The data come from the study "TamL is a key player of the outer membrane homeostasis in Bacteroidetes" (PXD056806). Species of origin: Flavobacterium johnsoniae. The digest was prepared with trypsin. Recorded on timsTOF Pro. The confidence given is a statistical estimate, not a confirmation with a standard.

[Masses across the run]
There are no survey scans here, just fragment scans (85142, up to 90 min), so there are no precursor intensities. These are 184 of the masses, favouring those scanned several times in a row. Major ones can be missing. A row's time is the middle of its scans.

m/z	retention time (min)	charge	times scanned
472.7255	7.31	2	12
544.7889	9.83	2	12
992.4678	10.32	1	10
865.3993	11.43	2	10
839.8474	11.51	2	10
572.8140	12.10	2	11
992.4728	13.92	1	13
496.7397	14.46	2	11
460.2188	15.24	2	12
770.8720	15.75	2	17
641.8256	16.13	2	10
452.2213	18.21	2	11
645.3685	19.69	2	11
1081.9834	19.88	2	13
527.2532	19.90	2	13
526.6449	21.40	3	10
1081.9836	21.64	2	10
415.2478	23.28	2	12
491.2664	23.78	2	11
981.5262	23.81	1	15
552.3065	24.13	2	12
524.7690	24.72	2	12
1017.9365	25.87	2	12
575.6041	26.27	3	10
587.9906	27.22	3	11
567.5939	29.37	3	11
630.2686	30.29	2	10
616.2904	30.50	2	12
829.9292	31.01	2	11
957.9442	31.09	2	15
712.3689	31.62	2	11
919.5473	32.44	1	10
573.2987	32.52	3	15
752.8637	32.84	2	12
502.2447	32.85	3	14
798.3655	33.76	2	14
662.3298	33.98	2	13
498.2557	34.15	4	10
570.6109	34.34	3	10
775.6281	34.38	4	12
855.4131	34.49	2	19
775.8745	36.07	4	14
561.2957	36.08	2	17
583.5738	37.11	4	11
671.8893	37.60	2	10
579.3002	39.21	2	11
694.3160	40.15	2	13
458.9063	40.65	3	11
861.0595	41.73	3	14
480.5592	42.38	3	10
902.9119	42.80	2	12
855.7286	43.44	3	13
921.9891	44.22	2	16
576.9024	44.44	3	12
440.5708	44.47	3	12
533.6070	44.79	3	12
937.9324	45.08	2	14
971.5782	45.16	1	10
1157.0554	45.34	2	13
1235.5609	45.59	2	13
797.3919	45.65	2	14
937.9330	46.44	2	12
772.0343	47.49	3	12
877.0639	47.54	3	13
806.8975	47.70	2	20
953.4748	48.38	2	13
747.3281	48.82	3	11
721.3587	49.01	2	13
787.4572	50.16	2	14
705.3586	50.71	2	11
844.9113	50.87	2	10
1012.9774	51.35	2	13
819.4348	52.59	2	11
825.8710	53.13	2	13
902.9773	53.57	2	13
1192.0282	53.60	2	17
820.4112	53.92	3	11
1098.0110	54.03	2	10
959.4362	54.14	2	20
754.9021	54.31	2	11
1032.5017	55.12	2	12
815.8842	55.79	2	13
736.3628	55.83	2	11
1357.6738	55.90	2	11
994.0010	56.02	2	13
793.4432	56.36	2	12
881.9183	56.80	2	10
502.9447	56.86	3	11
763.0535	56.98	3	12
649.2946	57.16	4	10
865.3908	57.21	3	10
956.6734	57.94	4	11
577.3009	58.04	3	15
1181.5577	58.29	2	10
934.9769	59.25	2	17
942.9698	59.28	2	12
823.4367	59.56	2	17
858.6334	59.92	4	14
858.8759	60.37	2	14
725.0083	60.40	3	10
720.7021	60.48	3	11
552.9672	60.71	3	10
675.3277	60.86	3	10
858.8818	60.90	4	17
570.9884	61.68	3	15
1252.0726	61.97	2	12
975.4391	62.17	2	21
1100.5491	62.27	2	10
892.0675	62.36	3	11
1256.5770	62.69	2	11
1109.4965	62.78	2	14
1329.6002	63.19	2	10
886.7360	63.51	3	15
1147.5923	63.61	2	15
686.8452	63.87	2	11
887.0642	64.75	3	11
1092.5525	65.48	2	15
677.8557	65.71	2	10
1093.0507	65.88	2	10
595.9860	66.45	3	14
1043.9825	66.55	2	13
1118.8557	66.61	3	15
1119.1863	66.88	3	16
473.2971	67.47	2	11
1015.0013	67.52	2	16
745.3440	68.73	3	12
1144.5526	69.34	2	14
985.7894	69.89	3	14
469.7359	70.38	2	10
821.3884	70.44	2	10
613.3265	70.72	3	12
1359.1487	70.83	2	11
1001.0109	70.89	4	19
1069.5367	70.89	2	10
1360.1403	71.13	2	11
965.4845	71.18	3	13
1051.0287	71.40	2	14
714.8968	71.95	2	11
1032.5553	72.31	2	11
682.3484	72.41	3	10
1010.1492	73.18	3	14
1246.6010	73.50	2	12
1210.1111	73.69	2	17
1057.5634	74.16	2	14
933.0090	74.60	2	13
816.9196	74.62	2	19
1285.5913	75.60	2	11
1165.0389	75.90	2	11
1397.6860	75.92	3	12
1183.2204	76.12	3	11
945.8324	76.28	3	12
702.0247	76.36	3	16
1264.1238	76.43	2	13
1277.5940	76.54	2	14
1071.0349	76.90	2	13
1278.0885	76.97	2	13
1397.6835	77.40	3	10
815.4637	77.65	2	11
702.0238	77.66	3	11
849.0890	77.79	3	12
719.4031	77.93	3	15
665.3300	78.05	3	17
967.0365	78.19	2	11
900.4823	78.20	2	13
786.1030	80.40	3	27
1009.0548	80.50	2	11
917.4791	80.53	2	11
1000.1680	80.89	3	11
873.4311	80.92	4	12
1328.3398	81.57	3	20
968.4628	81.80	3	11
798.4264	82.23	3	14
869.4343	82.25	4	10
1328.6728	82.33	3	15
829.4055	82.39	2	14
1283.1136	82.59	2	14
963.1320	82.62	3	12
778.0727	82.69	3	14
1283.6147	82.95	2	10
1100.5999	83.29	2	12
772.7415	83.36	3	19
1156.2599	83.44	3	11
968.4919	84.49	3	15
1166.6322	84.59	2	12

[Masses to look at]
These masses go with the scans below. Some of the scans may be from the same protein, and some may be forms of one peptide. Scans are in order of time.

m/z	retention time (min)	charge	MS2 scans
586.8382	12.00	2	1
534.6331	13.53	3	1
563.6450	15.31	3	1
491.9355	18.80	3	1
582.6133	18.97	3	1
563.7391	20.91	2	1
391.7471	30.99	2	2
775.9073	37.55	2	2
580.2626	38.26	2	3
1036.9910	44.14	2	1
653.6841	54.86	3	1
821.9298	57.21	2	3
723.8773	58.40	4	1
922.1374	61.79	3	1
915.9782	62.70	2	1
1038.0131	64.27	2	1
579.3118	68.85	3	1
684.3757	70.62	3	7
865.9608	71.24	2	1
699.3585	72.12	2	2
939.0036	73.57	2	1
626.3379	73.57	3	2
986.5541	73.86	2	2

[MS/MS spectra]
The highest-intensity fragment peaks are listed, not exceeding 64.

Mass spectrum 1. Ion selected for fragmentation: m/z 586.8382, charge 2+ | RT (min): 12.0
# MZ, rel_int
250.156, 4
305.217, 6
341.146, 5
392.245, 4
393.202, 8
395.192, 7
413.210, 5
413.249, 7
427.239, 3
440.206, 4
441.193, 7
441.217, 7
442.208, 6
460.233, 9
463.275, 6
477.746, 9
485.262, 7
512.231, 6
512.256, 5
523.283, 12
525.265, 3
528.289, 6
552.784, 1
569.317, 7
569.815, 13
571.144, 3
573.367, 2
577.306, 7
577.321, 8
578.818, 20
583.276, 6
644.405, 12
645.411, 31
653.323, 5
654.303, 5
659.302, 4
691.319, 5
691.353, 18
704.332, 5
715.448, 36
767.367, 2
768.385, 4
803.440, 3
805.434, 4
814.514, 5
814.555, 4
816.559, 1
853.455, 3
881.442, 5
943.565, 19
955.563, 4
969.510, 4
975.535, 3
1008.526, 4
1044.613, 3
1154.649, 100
Top hit: QTEVAAANIKK [99%]
From: Membrane fusion protein, multidrug efflux system (SAMN05444388_102477, A0A1M5JDU9)
Ions assigned: 715.45 y7, 943.57 y9, 644.41 y6, 441.19 b4-NH3, 583.28 b6-NH3, 512.23 b5-NH3, 463.28 y9-H2O²⁺, 654.30 b7-NH3, 653.32 b7-H2O, 881.44 b9-NH3, 341.15 b3-H2O, 814.51 y8, 440.21 b4-H2O, 1044.61 y10, 767.37 b8-H2O, 573.37 y5

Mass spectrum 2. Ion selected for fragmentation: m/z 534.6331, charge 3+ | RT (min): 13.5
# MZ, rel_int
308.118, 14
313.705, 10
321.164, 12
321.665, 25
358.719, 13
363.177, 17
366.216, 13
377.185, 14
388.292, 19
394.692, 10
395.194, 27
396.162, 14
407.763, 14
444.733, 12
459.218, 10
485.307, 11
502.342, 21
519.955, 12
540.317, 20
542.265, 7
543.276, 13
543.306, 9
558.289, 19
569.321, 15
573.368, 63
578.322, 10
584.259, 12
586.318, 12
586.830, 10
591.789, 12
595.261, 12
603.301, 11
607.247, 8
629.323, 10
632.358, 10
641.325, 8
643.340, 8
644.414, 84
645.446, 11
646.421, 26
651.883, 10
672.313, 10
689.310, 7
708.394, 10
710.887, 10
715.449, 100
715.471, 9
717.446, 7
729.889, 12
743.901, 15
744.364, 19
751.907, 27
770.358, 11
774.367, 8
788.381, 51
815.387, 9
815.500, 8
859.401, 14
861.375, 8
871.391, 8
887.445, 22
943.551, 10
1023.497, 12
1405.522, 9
Compared with scan 1, this peptide measures about 429.22 Da heavier. The peaks in common include that scan's y5, y6, y7 and y9.
Top hit: VSDKQTEVAAANIKK [99%]
From: Membrane fusion protein, multidrug efflux system (SAMN05444388_102477, A0A1M5JDU9)
Ions assigned: 715.45 y7, 644.41 y6, 573.37 y5, 788.38 b7, 751.91 y14²⁺, 887.45 b8, 502.34 y4, 558.29 b5, 388.29 y3, 407.76 y8²⁺, 321.16 b6-H2O²⁺, 485.31 y4-NH3, 770.36 b7-H2O, 459.22 int SDKQ, 578.32 y11-NH3²⁺, 394.69 b7²⁺, 586.83 y11²⁺, 943.55 y9, 708.39 y13²⁺, 641.33 b6-H2O, 542.27 b11-NH3²⁺

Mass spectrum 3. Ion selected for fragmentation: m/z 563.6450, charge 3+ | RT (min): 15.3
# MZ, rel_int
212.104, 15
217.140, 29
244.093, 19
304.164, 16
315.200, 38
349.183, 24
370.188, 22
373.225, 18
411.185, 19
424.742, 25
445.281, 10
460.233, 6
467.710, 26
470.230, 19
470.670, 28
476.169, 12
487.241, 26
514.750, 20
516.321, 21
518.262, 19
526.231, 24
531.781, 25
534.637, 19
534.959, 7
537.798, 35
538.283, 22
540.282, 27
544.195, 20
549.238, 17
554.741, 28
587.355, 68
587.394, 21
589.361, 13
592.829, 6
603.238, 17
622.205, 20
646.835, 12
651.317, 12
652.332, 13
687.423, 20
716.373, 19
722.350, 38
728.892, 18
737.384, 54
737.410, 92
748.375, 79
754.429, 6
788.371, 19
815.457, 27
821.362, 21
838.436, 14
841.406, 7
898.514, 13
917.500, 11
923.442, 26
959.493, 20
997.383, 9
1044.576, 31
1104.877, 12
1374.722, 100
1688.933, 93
Top hit: SKVSDKQTEVAAANIK [90%]
From: Membrane fusion protein, multidrug efflux system (SAMN05444388_102477, A0A1M5JDU9)
Ions assigned: 1374.72 y13, 1688.93 precursor, 737.41 y14²⁺, 587.36 y6, 315.20 b3, 1044.58 y10, 815.46 y8, 516.32 y5, 534.64 y15³⁺, 728.89 y14-NH3²⁺, 898.51 y9-H2O, 445.28 y4

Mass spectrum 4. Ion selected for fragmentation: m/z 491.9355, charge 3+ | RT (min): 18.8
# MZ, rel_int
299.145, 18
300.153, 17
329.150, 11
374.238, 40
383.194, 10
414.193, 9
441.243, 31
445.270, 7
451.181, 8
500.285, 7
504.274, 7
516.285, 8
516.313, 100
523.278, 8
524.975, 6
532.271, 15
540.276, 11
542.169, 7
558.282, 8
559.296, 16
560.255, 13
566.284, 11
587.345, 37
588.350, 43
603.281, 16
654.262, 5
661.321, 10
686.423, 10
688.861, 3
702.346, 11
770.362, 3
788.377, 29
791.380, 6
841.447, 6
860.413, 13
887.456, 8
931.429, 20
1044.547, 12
Against scan 2, the neutral mass is about 128.09 Da lighter. Recurring here: scan 2's b5, b7 and b8. Moved by the same mass: that scan's y5 to 445.27 (y4 here), y6 to 516.31 (y5 here), y7 to 587.35 (y6 here).
Top hit: VSDKQTEVAAANIK [90%]
From: Membrane fusion protein, multidrug efflux system (SAMN05444388_102477, A0A1M5JDU9)
Ions assigned: 516.31 y5, 374.24 y3, 587.35 y6, 788.38 b7, 300.15 int EVA, 540.28 b5-H2O, 686.42 y7, 887.46 b8, 558.28 b5, 445.27 y4, 770.36 b7-H2O

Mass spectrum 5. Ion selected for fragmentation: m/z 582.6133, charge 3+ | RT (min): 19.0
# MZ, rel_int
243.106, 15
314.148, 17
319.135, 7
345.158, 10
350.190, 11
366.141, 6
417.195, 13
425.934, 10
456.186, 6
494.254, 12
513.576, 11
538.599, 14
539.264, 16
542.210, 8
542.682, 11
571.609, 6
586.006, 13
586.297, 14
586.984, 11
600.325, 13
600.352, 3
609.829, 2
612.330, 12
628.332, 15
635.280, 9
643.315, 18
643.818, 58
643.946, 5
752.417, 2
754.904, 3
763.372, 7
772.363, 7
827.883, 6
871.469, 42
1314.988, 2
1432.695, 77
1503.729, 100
Top hit: GGQAFNGQDSRPENIR [90%]
From: Aldo/keto reductase (Fjoh_0168, A5FNK4)
Ions assigned: 1503.73 y13, 1432.70 y12, 871.47 y7, 643.32 y11²⁺, 314.15 b4, 243.11 b3, 628.33 y5, 586.30 y10²⁺

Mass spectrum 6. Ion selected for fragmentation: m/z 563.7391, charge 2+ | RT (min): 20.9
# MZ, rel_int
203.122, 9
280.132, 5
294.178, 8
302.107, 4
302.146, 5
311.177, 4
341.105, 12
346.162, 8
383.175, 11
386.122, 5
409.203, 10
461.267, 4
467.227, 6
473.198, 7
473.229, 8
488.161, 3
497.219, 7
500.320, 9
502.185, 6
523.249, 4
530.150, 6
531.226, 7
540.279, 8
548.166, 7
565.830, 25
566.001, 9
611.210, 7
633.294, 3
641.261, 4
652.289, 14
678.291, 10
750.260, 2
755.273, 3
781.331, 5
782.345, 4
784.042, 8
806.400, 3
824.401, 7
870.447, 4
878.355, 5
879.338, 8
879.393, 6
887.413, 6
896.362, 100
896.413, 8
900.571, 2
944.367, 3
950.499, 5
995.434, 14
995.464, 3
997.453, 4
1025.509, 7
Top hit: MVDEEGGDFK [99%]
From: Peptidyl-dipeptidase Dcp Metallo peptidase. MEROPS family M03A (SAMN05444388_101320, A0A1M5GA07)
Ions assigned: 896.36 y8, 652.29 y6, 995.43 y9, 409.20 y3, 203.12 a2, 294.18 y2, 879.34 y8-NH3, 878.36 y8-H2O, 781.33 y7, 523.25 y5

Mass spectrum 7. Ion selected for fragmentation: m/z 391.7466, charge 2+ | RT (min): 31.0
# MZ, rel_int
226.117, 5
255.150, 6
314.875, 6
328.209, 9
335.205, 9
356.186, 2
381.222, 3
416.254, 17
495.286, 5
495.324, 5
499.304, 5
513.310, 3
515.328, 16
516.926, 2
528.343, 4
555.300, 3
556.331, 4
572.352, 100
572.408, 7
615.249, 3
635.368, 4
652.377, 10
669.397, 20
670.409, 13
Top hit: LPGVLQR [50%]; alternatively IPGVLQR [50%]
From: Predicted acyltransferase (SAMN05444388_102382, A0A1M5J5B7)
Ions assigned (top candidate): 572.35 y5, 669.40 y6, 416.25 y3, 515.33 y4, 652.38 y6-NH3, 335.21 y6²⁺

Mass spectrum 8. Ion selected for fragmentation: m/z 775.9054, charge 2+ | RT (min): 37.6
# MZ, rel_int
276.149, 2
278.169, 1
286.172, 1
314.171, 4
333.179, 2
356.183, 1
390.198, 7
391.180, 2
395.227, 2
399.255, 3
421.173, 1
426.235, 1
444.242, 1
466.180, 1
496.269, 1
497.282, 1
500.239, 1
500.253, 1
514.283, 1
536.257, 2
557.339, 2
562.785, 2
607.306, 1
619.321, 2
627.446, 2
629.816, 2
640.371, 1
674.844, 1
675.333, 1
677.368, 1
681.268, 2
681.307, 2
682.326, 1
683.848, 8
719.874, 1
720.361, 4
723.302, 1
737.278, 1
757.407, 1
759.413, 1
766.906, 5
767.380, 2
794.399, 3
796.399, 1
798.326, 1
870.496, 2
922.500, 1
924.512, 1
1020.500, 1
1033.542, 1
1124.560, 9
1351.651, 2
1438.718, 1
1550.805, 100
Top hit: LAEISDKLYQNEK [99%]
From: Peptidyl-dipeptidase Dcp Metallo peptidase. MEROPS family M03A (SAMN05444388_101320, A0A1M5GA07)
Ions assigned: 1550.81 precursor, 1124.56 y9, 683.85 y11²⁺, 390.20 y3, 766.91 precursor-H2O²⁺, 314.17 b3, 794.40 y6, 870.50 b8, 619.32 y10²⁺, 562.79 y9²⁺, 629.82 b11-NH3²⁺, 681.31 y5, 767.38 precursor-NH3²⁺, 496.27 b5-H2O, 675.33 y11-NH3²⁺, 674.84 y11-H2O²⁺, 514.28 b5, 444.24 int ISDK, 1020.50 y8-NH3, 1033.54 b9, 757.41 b7, 286.17 a3, 922.50 y7, 500.25 y4-H2O

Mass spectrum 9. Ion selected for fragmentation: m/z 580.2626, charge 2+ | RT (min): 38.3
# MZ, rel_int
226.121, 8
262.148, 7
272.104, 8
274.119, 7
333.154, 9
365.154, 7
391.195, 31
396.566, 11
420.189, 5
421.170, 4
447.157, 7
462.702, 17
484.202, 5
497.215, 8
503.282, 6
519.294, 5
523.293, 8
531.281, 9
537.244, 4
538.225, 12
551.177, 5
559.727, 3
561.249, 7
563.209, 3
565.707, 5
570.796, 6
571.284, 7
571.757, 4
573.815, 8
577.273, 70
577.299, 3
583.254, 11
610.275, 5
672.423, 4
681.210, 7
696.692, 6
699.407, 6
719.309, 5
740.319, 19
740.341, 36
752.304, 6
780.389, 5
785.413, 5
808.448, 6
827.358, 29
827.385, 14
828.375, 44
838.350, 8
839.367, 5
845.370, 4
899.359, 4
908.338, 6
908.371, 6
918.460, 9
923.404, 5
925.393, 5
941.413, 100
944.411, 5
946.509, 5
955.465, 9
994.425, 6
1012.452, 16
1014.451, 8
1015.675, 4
Top hit: FANSYWESR [95%]
From: Malate dehydrogenase (Oxaloacetate-decarboxylating) (NADP(+))., Phosphate acetyltransferase (Fjoh_1651, A5FJD9)
Ions assigned: 941.41 y7, 577.27 y4, 740.34 y5, 391.20 y3, 462.70 y7-NH3²⁺, 1012.45 y8, 583.25 b5, 333.15 b3, 262.15 y2, 752.30 b6-NH3, 420.19 b4, 923.40 y7-H2O, 571.76 precursor-NH3²⁺

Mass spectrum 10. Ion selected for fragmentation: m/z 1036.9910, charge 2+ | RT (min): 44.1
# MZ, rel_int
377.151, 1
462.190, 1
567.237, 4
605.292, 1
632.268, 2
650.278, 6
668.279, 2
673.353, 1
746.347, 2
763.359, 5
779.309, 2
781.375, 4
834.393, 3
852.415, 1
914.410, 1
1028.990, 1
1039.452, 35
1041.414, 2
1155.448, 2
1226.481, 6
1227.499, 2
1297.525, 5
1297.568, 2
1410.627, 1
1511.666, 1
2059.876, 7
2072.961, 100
Top hit: [Gln->pyro-Glu]-QQFEQAQAAKDEAENQVR [60%]; alternatively anything else [40%]
From: Membrane fusion protein, multidrug efflux system (SAMN05444388_102477, A0A1M5JDU9), if the peptide is right
Ions assigned: 2072.96 precursor, 1410.63 b13-H2O, 914.41 b8

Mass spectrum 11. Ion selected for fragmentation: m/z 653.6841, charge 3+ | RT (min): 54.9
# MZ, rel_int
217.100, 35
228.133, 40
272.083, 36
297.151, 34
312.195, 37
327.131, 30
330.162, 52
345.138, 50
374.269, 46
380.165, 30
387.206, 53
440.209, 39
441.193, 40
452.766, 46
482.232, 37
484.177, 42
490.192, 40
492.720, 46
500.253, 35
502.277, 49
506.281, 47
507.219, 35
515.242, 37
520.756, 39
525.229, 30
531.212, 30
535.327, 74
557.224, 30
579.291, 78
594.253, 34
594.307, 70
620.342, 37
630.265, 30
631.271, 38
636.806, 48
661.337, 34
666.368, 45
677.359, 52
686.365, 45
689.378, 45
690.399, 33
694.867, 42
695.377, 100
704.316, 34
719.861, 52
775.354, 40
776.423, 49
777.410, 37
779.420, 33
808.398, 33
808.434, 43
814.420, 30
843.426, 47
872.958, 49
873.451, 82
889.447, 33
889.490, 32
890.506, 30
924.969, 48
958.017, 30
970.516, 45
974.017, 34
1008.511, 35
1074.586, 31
Top hit: LTENIGGASINLSAEDVKK [99%]
From: Aldo/keto reductase (Fjoh_0168, A5FNK4)
Ions assigned: 345.14 int TEN, 502.28 y9²⁺, 776.42 y7, 872.96 y17²⁺, 843.43 b9, 374.27 y3, 666.37 y13²⁺, 686.37 y14-NH3²⁺, 689.38 y6, 808.43 y16²⁺, 694.87 y14²⁺, 228.13 int IGG, 441.19 b4-NH3, 440.21 b4-H2O, 889.49 y8, 327.13 int TEN-H2O

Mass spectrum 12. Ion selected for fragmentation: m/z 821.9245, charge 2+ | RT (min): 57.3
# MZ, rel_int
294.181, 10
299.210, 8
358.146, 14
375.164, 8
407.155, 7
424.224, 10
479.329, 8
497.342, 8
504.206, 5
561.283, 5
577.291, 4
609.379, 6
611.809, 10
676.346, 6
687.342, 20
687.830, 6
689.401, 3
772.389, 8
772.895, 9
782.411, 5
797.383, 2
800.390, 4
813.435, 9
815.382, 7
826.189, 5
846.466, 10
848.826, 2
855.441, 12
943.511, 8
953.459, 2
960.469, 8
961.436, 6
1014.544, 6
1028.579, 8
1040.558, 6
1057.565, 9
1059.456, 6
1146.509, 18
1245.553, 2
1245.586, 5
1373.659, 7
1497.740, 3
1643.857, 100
Top hit: VGLKVDAYPNYEFK [99%]
From: Membrane fusion protein, multidrug efflux system (SAMN05444388_102477, A0A1M5JDU9)
Ions assigned: 687.34 y11²⁺, 1146.51 y9, 294.18 y2, 846.47 b8, 772.90 y13²⁺+i, 1057.57 b10, 375.16 int YPN, 497.34 b5, 772.39 y13²⁺, 943.51 b9, 479.33 b5-H2O, 407.16 int NYE, 1373.66 y11, 1040.56 b10-NH3, 1245.59 y10, 504.21 int PNYE, 797.38 y6

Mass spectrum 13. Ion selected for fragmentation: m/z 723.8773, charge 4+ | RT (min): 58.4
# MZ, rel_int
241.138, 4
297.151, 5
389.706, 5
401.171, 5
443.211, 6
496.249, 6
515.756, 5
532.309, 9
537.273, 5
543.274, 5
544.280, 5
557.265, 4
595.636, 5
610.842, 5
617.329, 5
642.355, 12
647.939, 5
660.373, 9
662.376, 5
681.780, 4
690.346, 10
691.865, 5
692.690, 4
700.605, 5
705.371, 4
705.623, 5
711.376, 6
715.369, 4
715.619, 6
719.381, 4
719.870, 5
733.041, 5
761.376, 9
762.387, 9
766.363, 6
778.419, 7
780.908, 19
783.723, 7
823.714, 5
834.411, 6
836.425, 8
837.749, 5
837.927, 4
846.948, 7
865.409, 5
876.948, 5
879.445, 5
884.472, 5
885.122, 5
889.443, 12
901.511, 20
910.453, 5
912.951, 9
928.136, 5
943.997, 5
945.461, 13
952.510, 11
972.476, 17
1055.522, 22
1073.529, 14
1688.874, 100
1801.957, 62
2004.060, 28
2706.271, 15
Top hit: KIDDAFAQTTIQGDRYPAQIQQTVGK [60%]; alternatively KIDDAFAQTTIQGDRYPAQLQQTVGK [30%]
From: Aldo/keto reductase (Fjoh_0168, A5FNK4)
Ions assigned (top candidate): 1688.87 y15, 1801.96 y16, 2004.06 y18, 901.51 y8, 780.91 y14²⁺, 972.48 b9-H2O, 1073.53 b10-H2O, 642.36 y6-H2O, 889.44 b8, 690.35 b6, 532.31 y5, 660.37 y6, 836.43 y15-NH3²⁺, 711.38 y19³⁺, 537.27 b10-H2O²⁺, 543.27 b5, 719.38 precursor-H2O⁴⁺

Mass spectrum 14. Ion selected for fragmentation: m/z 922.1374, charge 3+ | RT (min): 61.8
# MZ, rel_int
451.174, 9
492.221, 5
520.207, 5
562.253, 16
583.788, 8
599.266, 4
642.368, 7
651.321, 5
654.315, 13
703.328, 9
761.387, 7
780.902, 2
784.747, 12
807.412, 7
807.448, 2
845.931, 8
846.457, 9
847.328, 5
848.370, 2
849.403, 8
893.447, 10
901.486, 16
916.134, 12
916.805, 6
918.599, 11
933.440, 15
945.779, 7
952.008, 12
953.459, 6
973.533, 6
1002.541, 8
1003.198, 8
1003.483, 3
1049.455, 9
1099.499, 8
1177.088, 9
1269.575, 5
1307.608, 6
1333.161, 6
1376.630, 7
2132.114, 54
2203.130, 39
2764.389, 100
Top hit: IDDAFAQTTIQGDRYPAQIQQTVGK [60%]; alternatively IDDAFAQTTIQGDRYPAQLQQTVGK [30%]
From: Aldo/keto reductase (Fjoh_0168, A5FNK4)
Ions assigned (top candidate): 2764.39 precursor, 2132.11 y19, 2203.13 y20, 562.25 b5, 901.49 y16²⁺, 952.01 y17²⁺, 916.13 precursor-H2O³⁺, 1002.54 y18²⁺, 1376.63 b13, 642.37 y6-H2O, 492.22 int GDRY, 780.90 y14²⁺

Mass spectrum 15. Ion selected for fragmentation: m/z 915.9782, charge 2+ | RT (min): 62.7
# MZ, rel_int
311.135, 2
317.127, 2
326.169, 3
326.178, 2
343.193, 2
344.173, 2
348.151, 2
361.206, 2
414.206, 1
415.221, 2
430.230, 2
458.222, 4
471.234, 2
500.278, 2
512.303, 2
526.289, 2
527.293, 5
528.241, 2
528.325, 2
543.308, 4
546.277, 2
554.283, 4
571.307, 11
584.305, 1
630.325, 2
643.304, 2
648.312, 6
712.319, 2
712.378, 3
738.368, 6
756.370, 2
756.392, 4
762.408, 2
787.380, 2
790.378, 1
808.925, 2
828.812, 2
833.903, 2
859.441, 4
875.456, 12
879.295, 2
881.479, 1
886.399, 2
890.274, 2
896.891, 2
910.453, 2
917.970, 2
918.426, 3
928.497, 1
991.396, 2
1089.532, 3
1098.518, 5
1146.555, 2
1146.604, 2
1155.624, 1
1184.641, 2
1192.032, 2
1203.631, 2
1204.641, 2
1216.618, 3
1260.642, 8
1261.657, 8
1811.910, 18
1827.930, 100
Top hit: LTENIGGASINLSAEDVK [99%]
From: Aldo/keto reductase (Fjoh_0168, A5FNK4)
Ions assigned: 875.46 y8, 571.31 b5, 1260.64 y13, 738.37 b8-H2O, 648.31 y6, 554.28 b5-NH3, 756.39 b8, 458.22 b4, 859.44 y17²⁺, 326.17 b3-H2O, 1204.64 y12+i, 343.19 y3-H2O, 1146.60 y11, 1203.63 y12, 361.21 y3, 808.93 y16²⁺, 430.23 a4

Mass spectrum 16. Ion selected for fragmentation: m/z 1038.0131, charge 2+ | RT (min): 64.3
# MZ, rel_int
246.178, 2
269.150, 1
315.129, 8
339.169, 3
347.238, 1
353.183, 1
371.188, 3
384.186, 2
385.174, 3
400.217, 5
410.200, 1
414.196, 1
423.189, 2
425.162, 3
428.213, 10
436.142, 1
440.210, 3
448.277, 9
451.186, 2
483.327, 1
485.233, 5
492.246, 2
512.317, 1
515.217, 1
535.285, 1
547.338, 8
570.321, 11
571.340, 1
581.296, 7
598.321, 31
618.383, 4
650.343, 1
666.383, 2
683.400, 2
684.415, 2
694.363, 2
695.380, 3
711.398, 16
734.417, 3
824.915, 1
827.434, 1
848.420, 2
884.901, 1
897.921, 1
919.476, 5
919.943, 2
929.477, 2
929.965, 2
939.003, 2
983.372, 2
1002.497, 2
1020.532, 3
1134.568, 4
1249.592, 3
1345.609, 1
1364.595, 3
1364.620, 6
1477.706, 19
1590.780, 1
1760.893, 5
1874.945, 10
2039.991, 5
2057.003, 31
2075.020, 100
Top hit: unassigned

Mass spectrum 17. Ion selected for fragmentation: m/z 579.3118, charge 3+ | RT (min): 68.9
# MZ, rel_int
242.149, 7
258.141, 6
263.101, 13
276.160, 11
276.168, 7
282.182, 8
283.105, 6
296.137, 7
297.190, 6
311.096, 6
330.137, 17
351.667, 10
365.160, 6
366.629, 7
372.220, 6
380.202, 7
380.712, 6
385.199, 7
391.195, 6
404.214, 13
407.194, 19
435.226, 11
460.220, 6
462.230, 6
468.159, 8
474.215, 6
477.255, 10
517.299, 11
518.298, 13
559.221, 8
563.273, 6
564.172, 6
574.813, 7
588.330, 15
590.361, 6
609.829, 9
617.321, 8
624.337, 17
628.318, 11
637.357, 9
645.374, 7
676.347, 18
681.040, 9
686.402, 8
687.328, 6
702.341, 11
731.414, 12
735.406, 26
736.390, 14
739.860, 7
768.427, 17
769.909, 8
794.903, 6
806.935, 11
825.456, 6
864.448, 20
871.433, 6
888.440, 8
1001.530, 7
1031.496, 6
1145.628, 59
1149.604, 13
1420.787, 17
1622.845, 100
Top hit: ISDFKPAIEFAIQEK [99%]
From: Peptidyl-dipeptidase Dcp Metallo peptidase. MEROPS family M03A (SAMN05444388_101320, A0A1M5GA07)
Ions assigned: 1622.85 y14, 1145.63 y10, 735.41 y6, 864.45 y7, 1420.79 y12, 588.33 y5, 404.21 y3, 263.10 int DF, 276.16 y2, 517.30 y4, 637.36 y11²⁺, 282.18 int PAI, 242.15 int IQ, 380.20 b7²⁺, 574.81 b10²⁺, 1001.53 b9, 258.14 y2-H2O, 391.20 int DFK

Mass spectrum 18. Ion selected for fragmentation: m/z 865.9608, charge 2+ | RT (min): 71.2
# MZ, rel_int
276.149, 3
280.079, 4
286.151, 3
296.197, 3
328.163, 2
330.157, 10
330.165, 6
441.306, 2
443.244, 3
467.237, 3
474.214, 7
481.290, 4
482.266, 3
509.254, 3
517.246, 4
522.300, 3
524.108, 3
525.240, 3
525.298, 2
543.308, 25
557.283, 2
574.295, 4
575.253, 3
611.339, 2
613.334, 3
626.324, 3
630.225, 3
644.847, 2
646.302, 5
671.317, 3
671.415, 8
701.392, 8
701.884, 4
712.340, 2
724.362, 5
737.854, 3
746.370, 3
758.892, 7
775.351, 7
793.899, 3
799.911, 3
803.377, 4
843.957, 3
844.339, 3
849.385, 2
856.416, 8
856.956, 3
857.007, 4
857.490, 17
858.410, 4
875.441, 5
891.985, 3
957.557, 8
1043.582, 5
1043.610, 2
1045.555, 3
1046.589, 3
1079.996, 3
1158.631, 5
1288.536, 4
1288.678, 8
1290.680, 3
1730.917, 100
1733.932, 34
Top hit: TLDLMNSVWKPAVEK [99%]
From: Peptidyl-dipeptidase Dcp Metallo peptidase. MEROPS family M03A (SAMN05444388_101320, A0A1M5GA07)
Ions assigned: 1730.92 precursor, 543.31 y5, 857.49 y7, 671.42 y6, 1288.68 y11, 701.39 y12²⁺, 856.42 b8-H2O, 775.35 b7, 758.89 y13²⁺, 330.17 b3, 1043.58 y9, 574.30 b5, 856.96 precursor-H2O²⁺, 671.32 b6-NH3, 522.30 y9²⁺, 443.24 b4, 644.85 y11²⁺, 525.30 y5-H2O

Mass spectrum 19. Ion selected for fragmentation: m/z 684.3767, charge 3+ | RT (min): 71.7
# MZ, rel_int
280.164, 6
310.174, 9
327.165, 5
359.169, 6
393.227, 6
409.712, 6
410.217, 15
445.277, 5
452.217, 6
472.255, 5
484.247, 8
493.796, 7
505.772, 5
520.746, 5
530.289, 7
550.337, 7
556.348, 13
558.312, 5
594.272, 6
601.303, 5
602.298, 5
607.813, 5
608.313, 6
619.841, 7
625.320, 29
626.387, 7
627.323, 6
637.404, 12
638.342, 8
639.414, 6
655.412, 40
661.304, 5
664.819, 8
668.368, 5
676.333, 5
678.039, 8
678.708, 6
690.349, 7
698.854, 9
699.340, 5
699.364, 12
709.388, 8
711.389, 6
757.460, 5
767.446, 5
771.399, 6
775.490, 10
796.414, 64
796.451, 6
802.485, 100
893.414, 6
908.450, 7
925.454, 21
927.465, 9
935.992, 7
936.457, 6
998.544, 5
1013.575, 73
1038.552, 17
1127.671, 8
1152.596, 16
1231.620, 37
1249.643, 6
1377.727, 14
Top hit: KVNTLVFPNLESANITYK [99%]
From: Malate dehydrogenase (Oxaloacetate-decarboxylating) (NADP(+))., Phosphate acetyltransferase (Fjoh_1651, A5FJD9)
Ions assigned: 802.49 b7, 1013.58 b9, 796.41 y7, 655.41 b6, 1231.62 y11-H2O, 625.32 y11²⁺, 925.45 y8, 1038.55 y9, 1152.60 y10, 556.35 b5, 637.40 b6-H2O, 698.85 y12²⁺, 310.17 y2, 638.34 y5, 709.39 y6, 690.35 y12-NH3²⁺, 619.84 b11-NH3²⁺, 908.45 y8-NH3, 393.23 b7-NH3²⁺, 678.71 precursor-NH3³⁺, 1249.64 y11, 359.17 int FPN, 472.26 int FPNL

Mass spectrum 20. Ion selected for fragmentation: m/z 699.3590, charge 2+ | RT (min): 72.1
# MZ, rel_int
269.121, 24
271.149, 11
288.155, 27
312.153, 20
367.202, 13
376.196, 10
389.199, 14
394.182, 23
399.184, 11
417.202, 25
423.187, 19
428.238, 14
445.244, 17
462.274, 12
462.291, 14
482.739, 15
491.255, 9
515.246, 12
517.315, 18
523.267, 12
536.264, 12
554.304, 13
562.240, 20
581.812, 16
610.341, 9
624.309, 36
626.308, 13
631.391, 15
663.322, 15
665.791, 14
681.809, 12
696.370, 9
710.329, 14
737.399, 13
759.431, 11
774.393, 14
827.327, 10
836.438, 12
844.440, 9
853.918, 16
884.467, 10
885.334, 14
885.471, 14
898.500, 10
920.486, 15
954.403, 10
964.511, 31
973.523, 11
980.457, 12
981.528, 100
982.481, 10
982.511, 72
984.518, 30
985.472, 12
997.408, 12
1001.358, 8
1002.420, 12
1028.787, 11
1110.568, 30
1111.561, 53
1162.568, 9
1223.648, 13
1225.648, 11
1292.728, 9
Top hit: SSIEPFLTFSNR [99%]
From: Peptidyl-dipeptidase Dcp Metallo peptidase. MEROPS family M03A (SAMN05444388_101320, A0A1M5GA07)
Ions assigned: 981.53 y8, 624.31 y5, 964.51 y8-NH3, 1110.57 y9, 288.16 b3, 417.20 b4, 482.74 y8-NH3²⁺, 774.39 b7, 1223.65 y10, 737.40 y6, 523.27 y4, 399.18 b4-H2O, 376.20 y3, 884.47 y7, 491.26 y8²⁺

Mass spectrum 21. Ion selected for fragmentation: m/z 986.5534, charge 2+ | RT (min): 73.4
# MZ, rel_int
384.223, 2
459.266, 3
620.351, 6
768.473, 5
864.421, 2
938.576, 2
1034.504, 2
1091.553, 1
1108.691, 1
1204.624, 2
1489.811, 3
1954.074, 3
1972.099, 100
Top hit: AAQIVHEDGIGIPVLLGNR [90%]
From: Malate dehydrogenase (Oxaloacetate-decarboxylating) (NADP(+))., Phosphate acetyltransferase (Fjoh_1651, A5FJD9)
Ions assigned: 1972.10 precursor, 620.35 b6, 768.47 y7, 1489.81 y14, 459.27 y4, 384.22 b4, 938.58 y9, 1204.62 b12, 864.42 b8, 1091.55 b11, 1108.69 y11

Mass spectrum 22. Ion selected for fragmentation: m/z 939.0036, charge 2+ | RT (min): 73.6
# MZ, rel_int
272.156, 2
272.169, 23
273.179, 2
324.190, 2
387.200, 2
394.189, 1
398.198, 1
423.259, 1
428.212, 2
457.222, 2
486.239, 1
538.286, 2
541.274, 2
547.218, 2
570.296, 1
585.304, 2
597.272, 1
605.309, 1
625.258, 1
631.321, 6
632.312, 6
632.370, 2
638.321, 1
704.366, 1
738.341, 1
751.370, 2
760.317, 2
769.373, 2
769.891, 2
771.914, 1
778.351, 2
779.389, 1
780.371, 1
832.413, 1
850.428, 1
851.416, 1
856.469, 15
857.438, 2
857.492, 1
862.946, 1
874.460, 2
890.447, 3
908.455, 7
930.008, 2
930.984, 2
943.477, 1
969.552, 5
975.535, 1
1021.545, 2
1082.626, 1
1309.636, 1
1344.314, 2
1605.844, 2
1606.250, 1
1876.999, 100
Top hit: LGFGQEYIIPKPFDPR [90%]
From: Malate dehydrogenase (Oxaloacetate-decarboxylating) (NADP(+))., Phosphate acetyltransferase (Fjoh_1651, A5FJD9)
Ions assigned: 1877.00 precursor, 272.17 y2, 856.47 y7, 908.46 b8, 632.31 b6, 631.32 y5, 969.55 y8, 890.45 b8-H2O, 1021.55 b9, 930.01 precursor-H2O²⁺, 1605.84 b14, 585.30 int PKPFD, 387.20 y3, 778.35 b7-NH3, 771.91 y13-NH3²⁺, 486.24 b5-NH3, 1082.63 y9

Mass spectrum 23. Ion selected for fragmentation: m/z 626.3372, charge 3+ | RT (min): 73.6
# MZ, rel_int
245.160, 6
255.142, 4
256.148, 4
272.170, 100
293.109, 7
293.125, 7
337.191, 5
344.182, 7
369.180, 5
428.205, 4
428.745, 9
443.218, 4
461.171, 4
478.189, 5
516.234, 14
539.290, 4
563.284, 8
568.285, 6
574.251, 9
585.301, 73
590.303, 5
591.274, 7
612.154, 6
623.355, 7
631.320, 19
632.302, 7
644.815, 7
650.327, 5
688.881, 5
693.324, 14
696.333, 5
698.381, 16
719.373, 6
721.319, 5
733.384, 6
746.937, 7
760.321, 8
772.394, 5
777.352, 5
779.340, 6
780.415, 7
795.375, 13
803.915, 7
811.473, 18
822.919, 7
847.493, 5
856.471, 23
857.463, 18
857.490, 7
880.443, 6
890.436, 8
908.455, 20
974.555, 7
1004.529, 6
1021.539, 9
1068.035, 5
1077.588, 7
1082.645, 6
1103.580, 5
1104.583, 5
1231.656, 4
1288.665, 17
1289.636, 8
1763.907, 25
The same neutral mass as scan 22, in a different charge state and at about the same time. Recurring here: scan 22's b6, b8, b9, y2, y5, y7 and y9.
Top hit: LGFGQEYIIPKPFDPR [99%]
From: Malate dehydrogenase (Oxaloacetate-decarboxylating) (NADP(+))., Phosphate acetyltransferase (Fjoh_1651, A5FJD9)
Ions assigned: 272.17 y2, 585.30 int PKPFD, 1763.91 y15, 856.47 y7, 908.46 b8, 631.32 y5, 795.38 b7, 428.75 y7²⁺, 1021.54 b9, 890.44 b8-H2O, 632.30 b6, 623.36 y10²⁺, 780.42 y13²⁺, 1082.65 y9, 777.35 b7-H2O, 255.14 y2-NH3

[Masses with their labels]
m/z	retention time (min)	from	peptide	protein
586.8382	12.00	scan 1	QTEVAAANIKK	Membrane fusion protein, multidrug efflux system (A0A1M5JDU9)
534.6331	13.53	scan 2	VSDKQTEVAAANIKK	Membrane fusion protein, multidrug efflux system (A0A1M5JDU9)
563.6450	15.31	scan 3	SKVSDKQTEVAAANIK	Membrane fusion protein, multidrug efflux system (A0A1M5JDU9)
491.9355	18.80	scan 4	VSDKQTEVAAANIK	Membrane fusion protein, multidrug efflux system (A0A1M5JDU9)
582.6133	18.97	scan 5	GGQAFNGQDSRPENIR	Aldo/keto reductase (A5FNK4)
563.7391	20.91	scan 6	MVDEEGGDFK	Peptidyl-dipeptidase Dcp Metallo peptidase. MEROPS family M03A (A0A1M5GA07)
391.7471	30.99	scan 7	LPGVLQR (I or L uncertain)	Predicted acyltransferase (A0A1M5J5B7)
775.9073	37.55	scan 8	LAEISDKLYQNEK	Peptidyl-dipeptidase Dcp Metallo peptidase. MEROPS family M03A (A0A1M5GA07)
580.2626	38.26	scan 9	FANSYWESR	Malate dehydrogenase (Oxaloacetate-decarboxylating) (NADP(+))., Phosphate acetyltransferase (A5FJD9)
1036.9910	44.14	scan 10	[Gln->pyro-Glu]-QQFEQAQAAKDEAENQVR (uncertain)	Membrane fusion protein, multidrug efflux system (A0A1M5JDU9), if the peptide is right
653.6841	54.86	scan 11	LTENIGGASINLSAEDVKK	Aldo/keto reductase (A5FNK4)
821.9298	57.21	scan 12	VGLKVDAYPNYEFK	Membrane fusion protein, multidrug efflux system (A0A1M5JDU9)
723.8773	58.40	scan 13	KIDDAFAQTTIQGDRYPAQIQQTVGK (I or L uncertain)	Aldo/keto reductase (A5FNK4)
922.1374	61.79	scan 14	IDDAFAQTTIQGDRYPAQIQQTVGK (I or L uncertain)	Aldo/keto reductase (A5FNK4)
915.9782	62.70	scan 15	LTENIGGASINLSAEDVK	Aldo/keto reductase (A5FNK4)
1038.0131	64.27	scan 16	unassigned	-
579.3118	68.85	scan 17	ISDFKPAIEFAIQEK	Peptidyl-dipeptidase Dcp Metallo peptidase. MEROPS family M03A (A0A1M5GA07)
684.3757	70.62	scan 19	KVNTLVFPNLESANITYK	Malate dehydrogenase (Oxaloacetate-decarboxylating) (NADP(+))., Phosphate acetyltransferase (A5FJD9)
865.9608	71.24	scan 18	TLDLMNSVWKPAVEK	Peptidyl-dipeptidase Dcp Metallo peptidase. MEROPS family M03A (A0A1M5GA07)
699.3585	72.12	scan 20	SSIEPFLTFSNR	Peptidyl-dipeptidase Dcp Metallo peptidase. MEROPS family M03A (A0A1M5GA07)
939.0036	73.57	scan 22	LGFGQEYIIPKPFDPR	Malate dehydrogenase (Oxaloacetate-decarboxylating) (NADP(+))., Phosphate acetyltransferase (A5FJD9)
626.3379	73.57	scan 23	LGFGQEYIIPKPFDPR	Malate dehydrogenase (Oxaloacetate-decarboxylating) (NADP(+))., Phosphate acetyltransferase (A5FJD9)
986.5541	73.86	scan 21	AAQIVHEDGIGIPVLLGNR	Malate dehydrogenase (Oxaloacetate-decarboxylating) (NADP(+))., Phosphate acetyltransferase (A5FJD9)

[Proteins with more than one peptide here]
- Scans 1, 2, 3, 4 and 12: 5 peptides of Membrane fusion protein, multidrug efflux system (SAMN05444388_102477, A0A1M5JDU9). These scans cover residues 195-211 and 282-295 of its 359 residues. Scan 10 may belong here too.
- Scans 5, 11, 13, 14 and 15: 5 peptides of Aldo/keto reductase (Fjoh_0168, A5FNK4). These scans cover residues 86-101 and 283-326 of its 326 residues.
- Scans 6, 8, 17, 18 and 20: 5 peptides of Peptidyl-dipeptidase Dcp Metallo peptidase. MEROPS family M03A (SAMN05444388_101320, A0A1M5GA07). These scans cover residues 30-44, 104-116, 229-240, 302-316 and 327-336 of its 687 residues.
- Scans 9, 19, 21, 22 and 23: 4 peptides of Malate dehydrogenase (Oxaloacetate-decarboxylating) (NADP(+))., Phosphate acetyltransferase (Fjoh_1651, A5FJD9). These scans cover residues 371-386, 457-475, 508-516 and 689-706 of its 763 residues.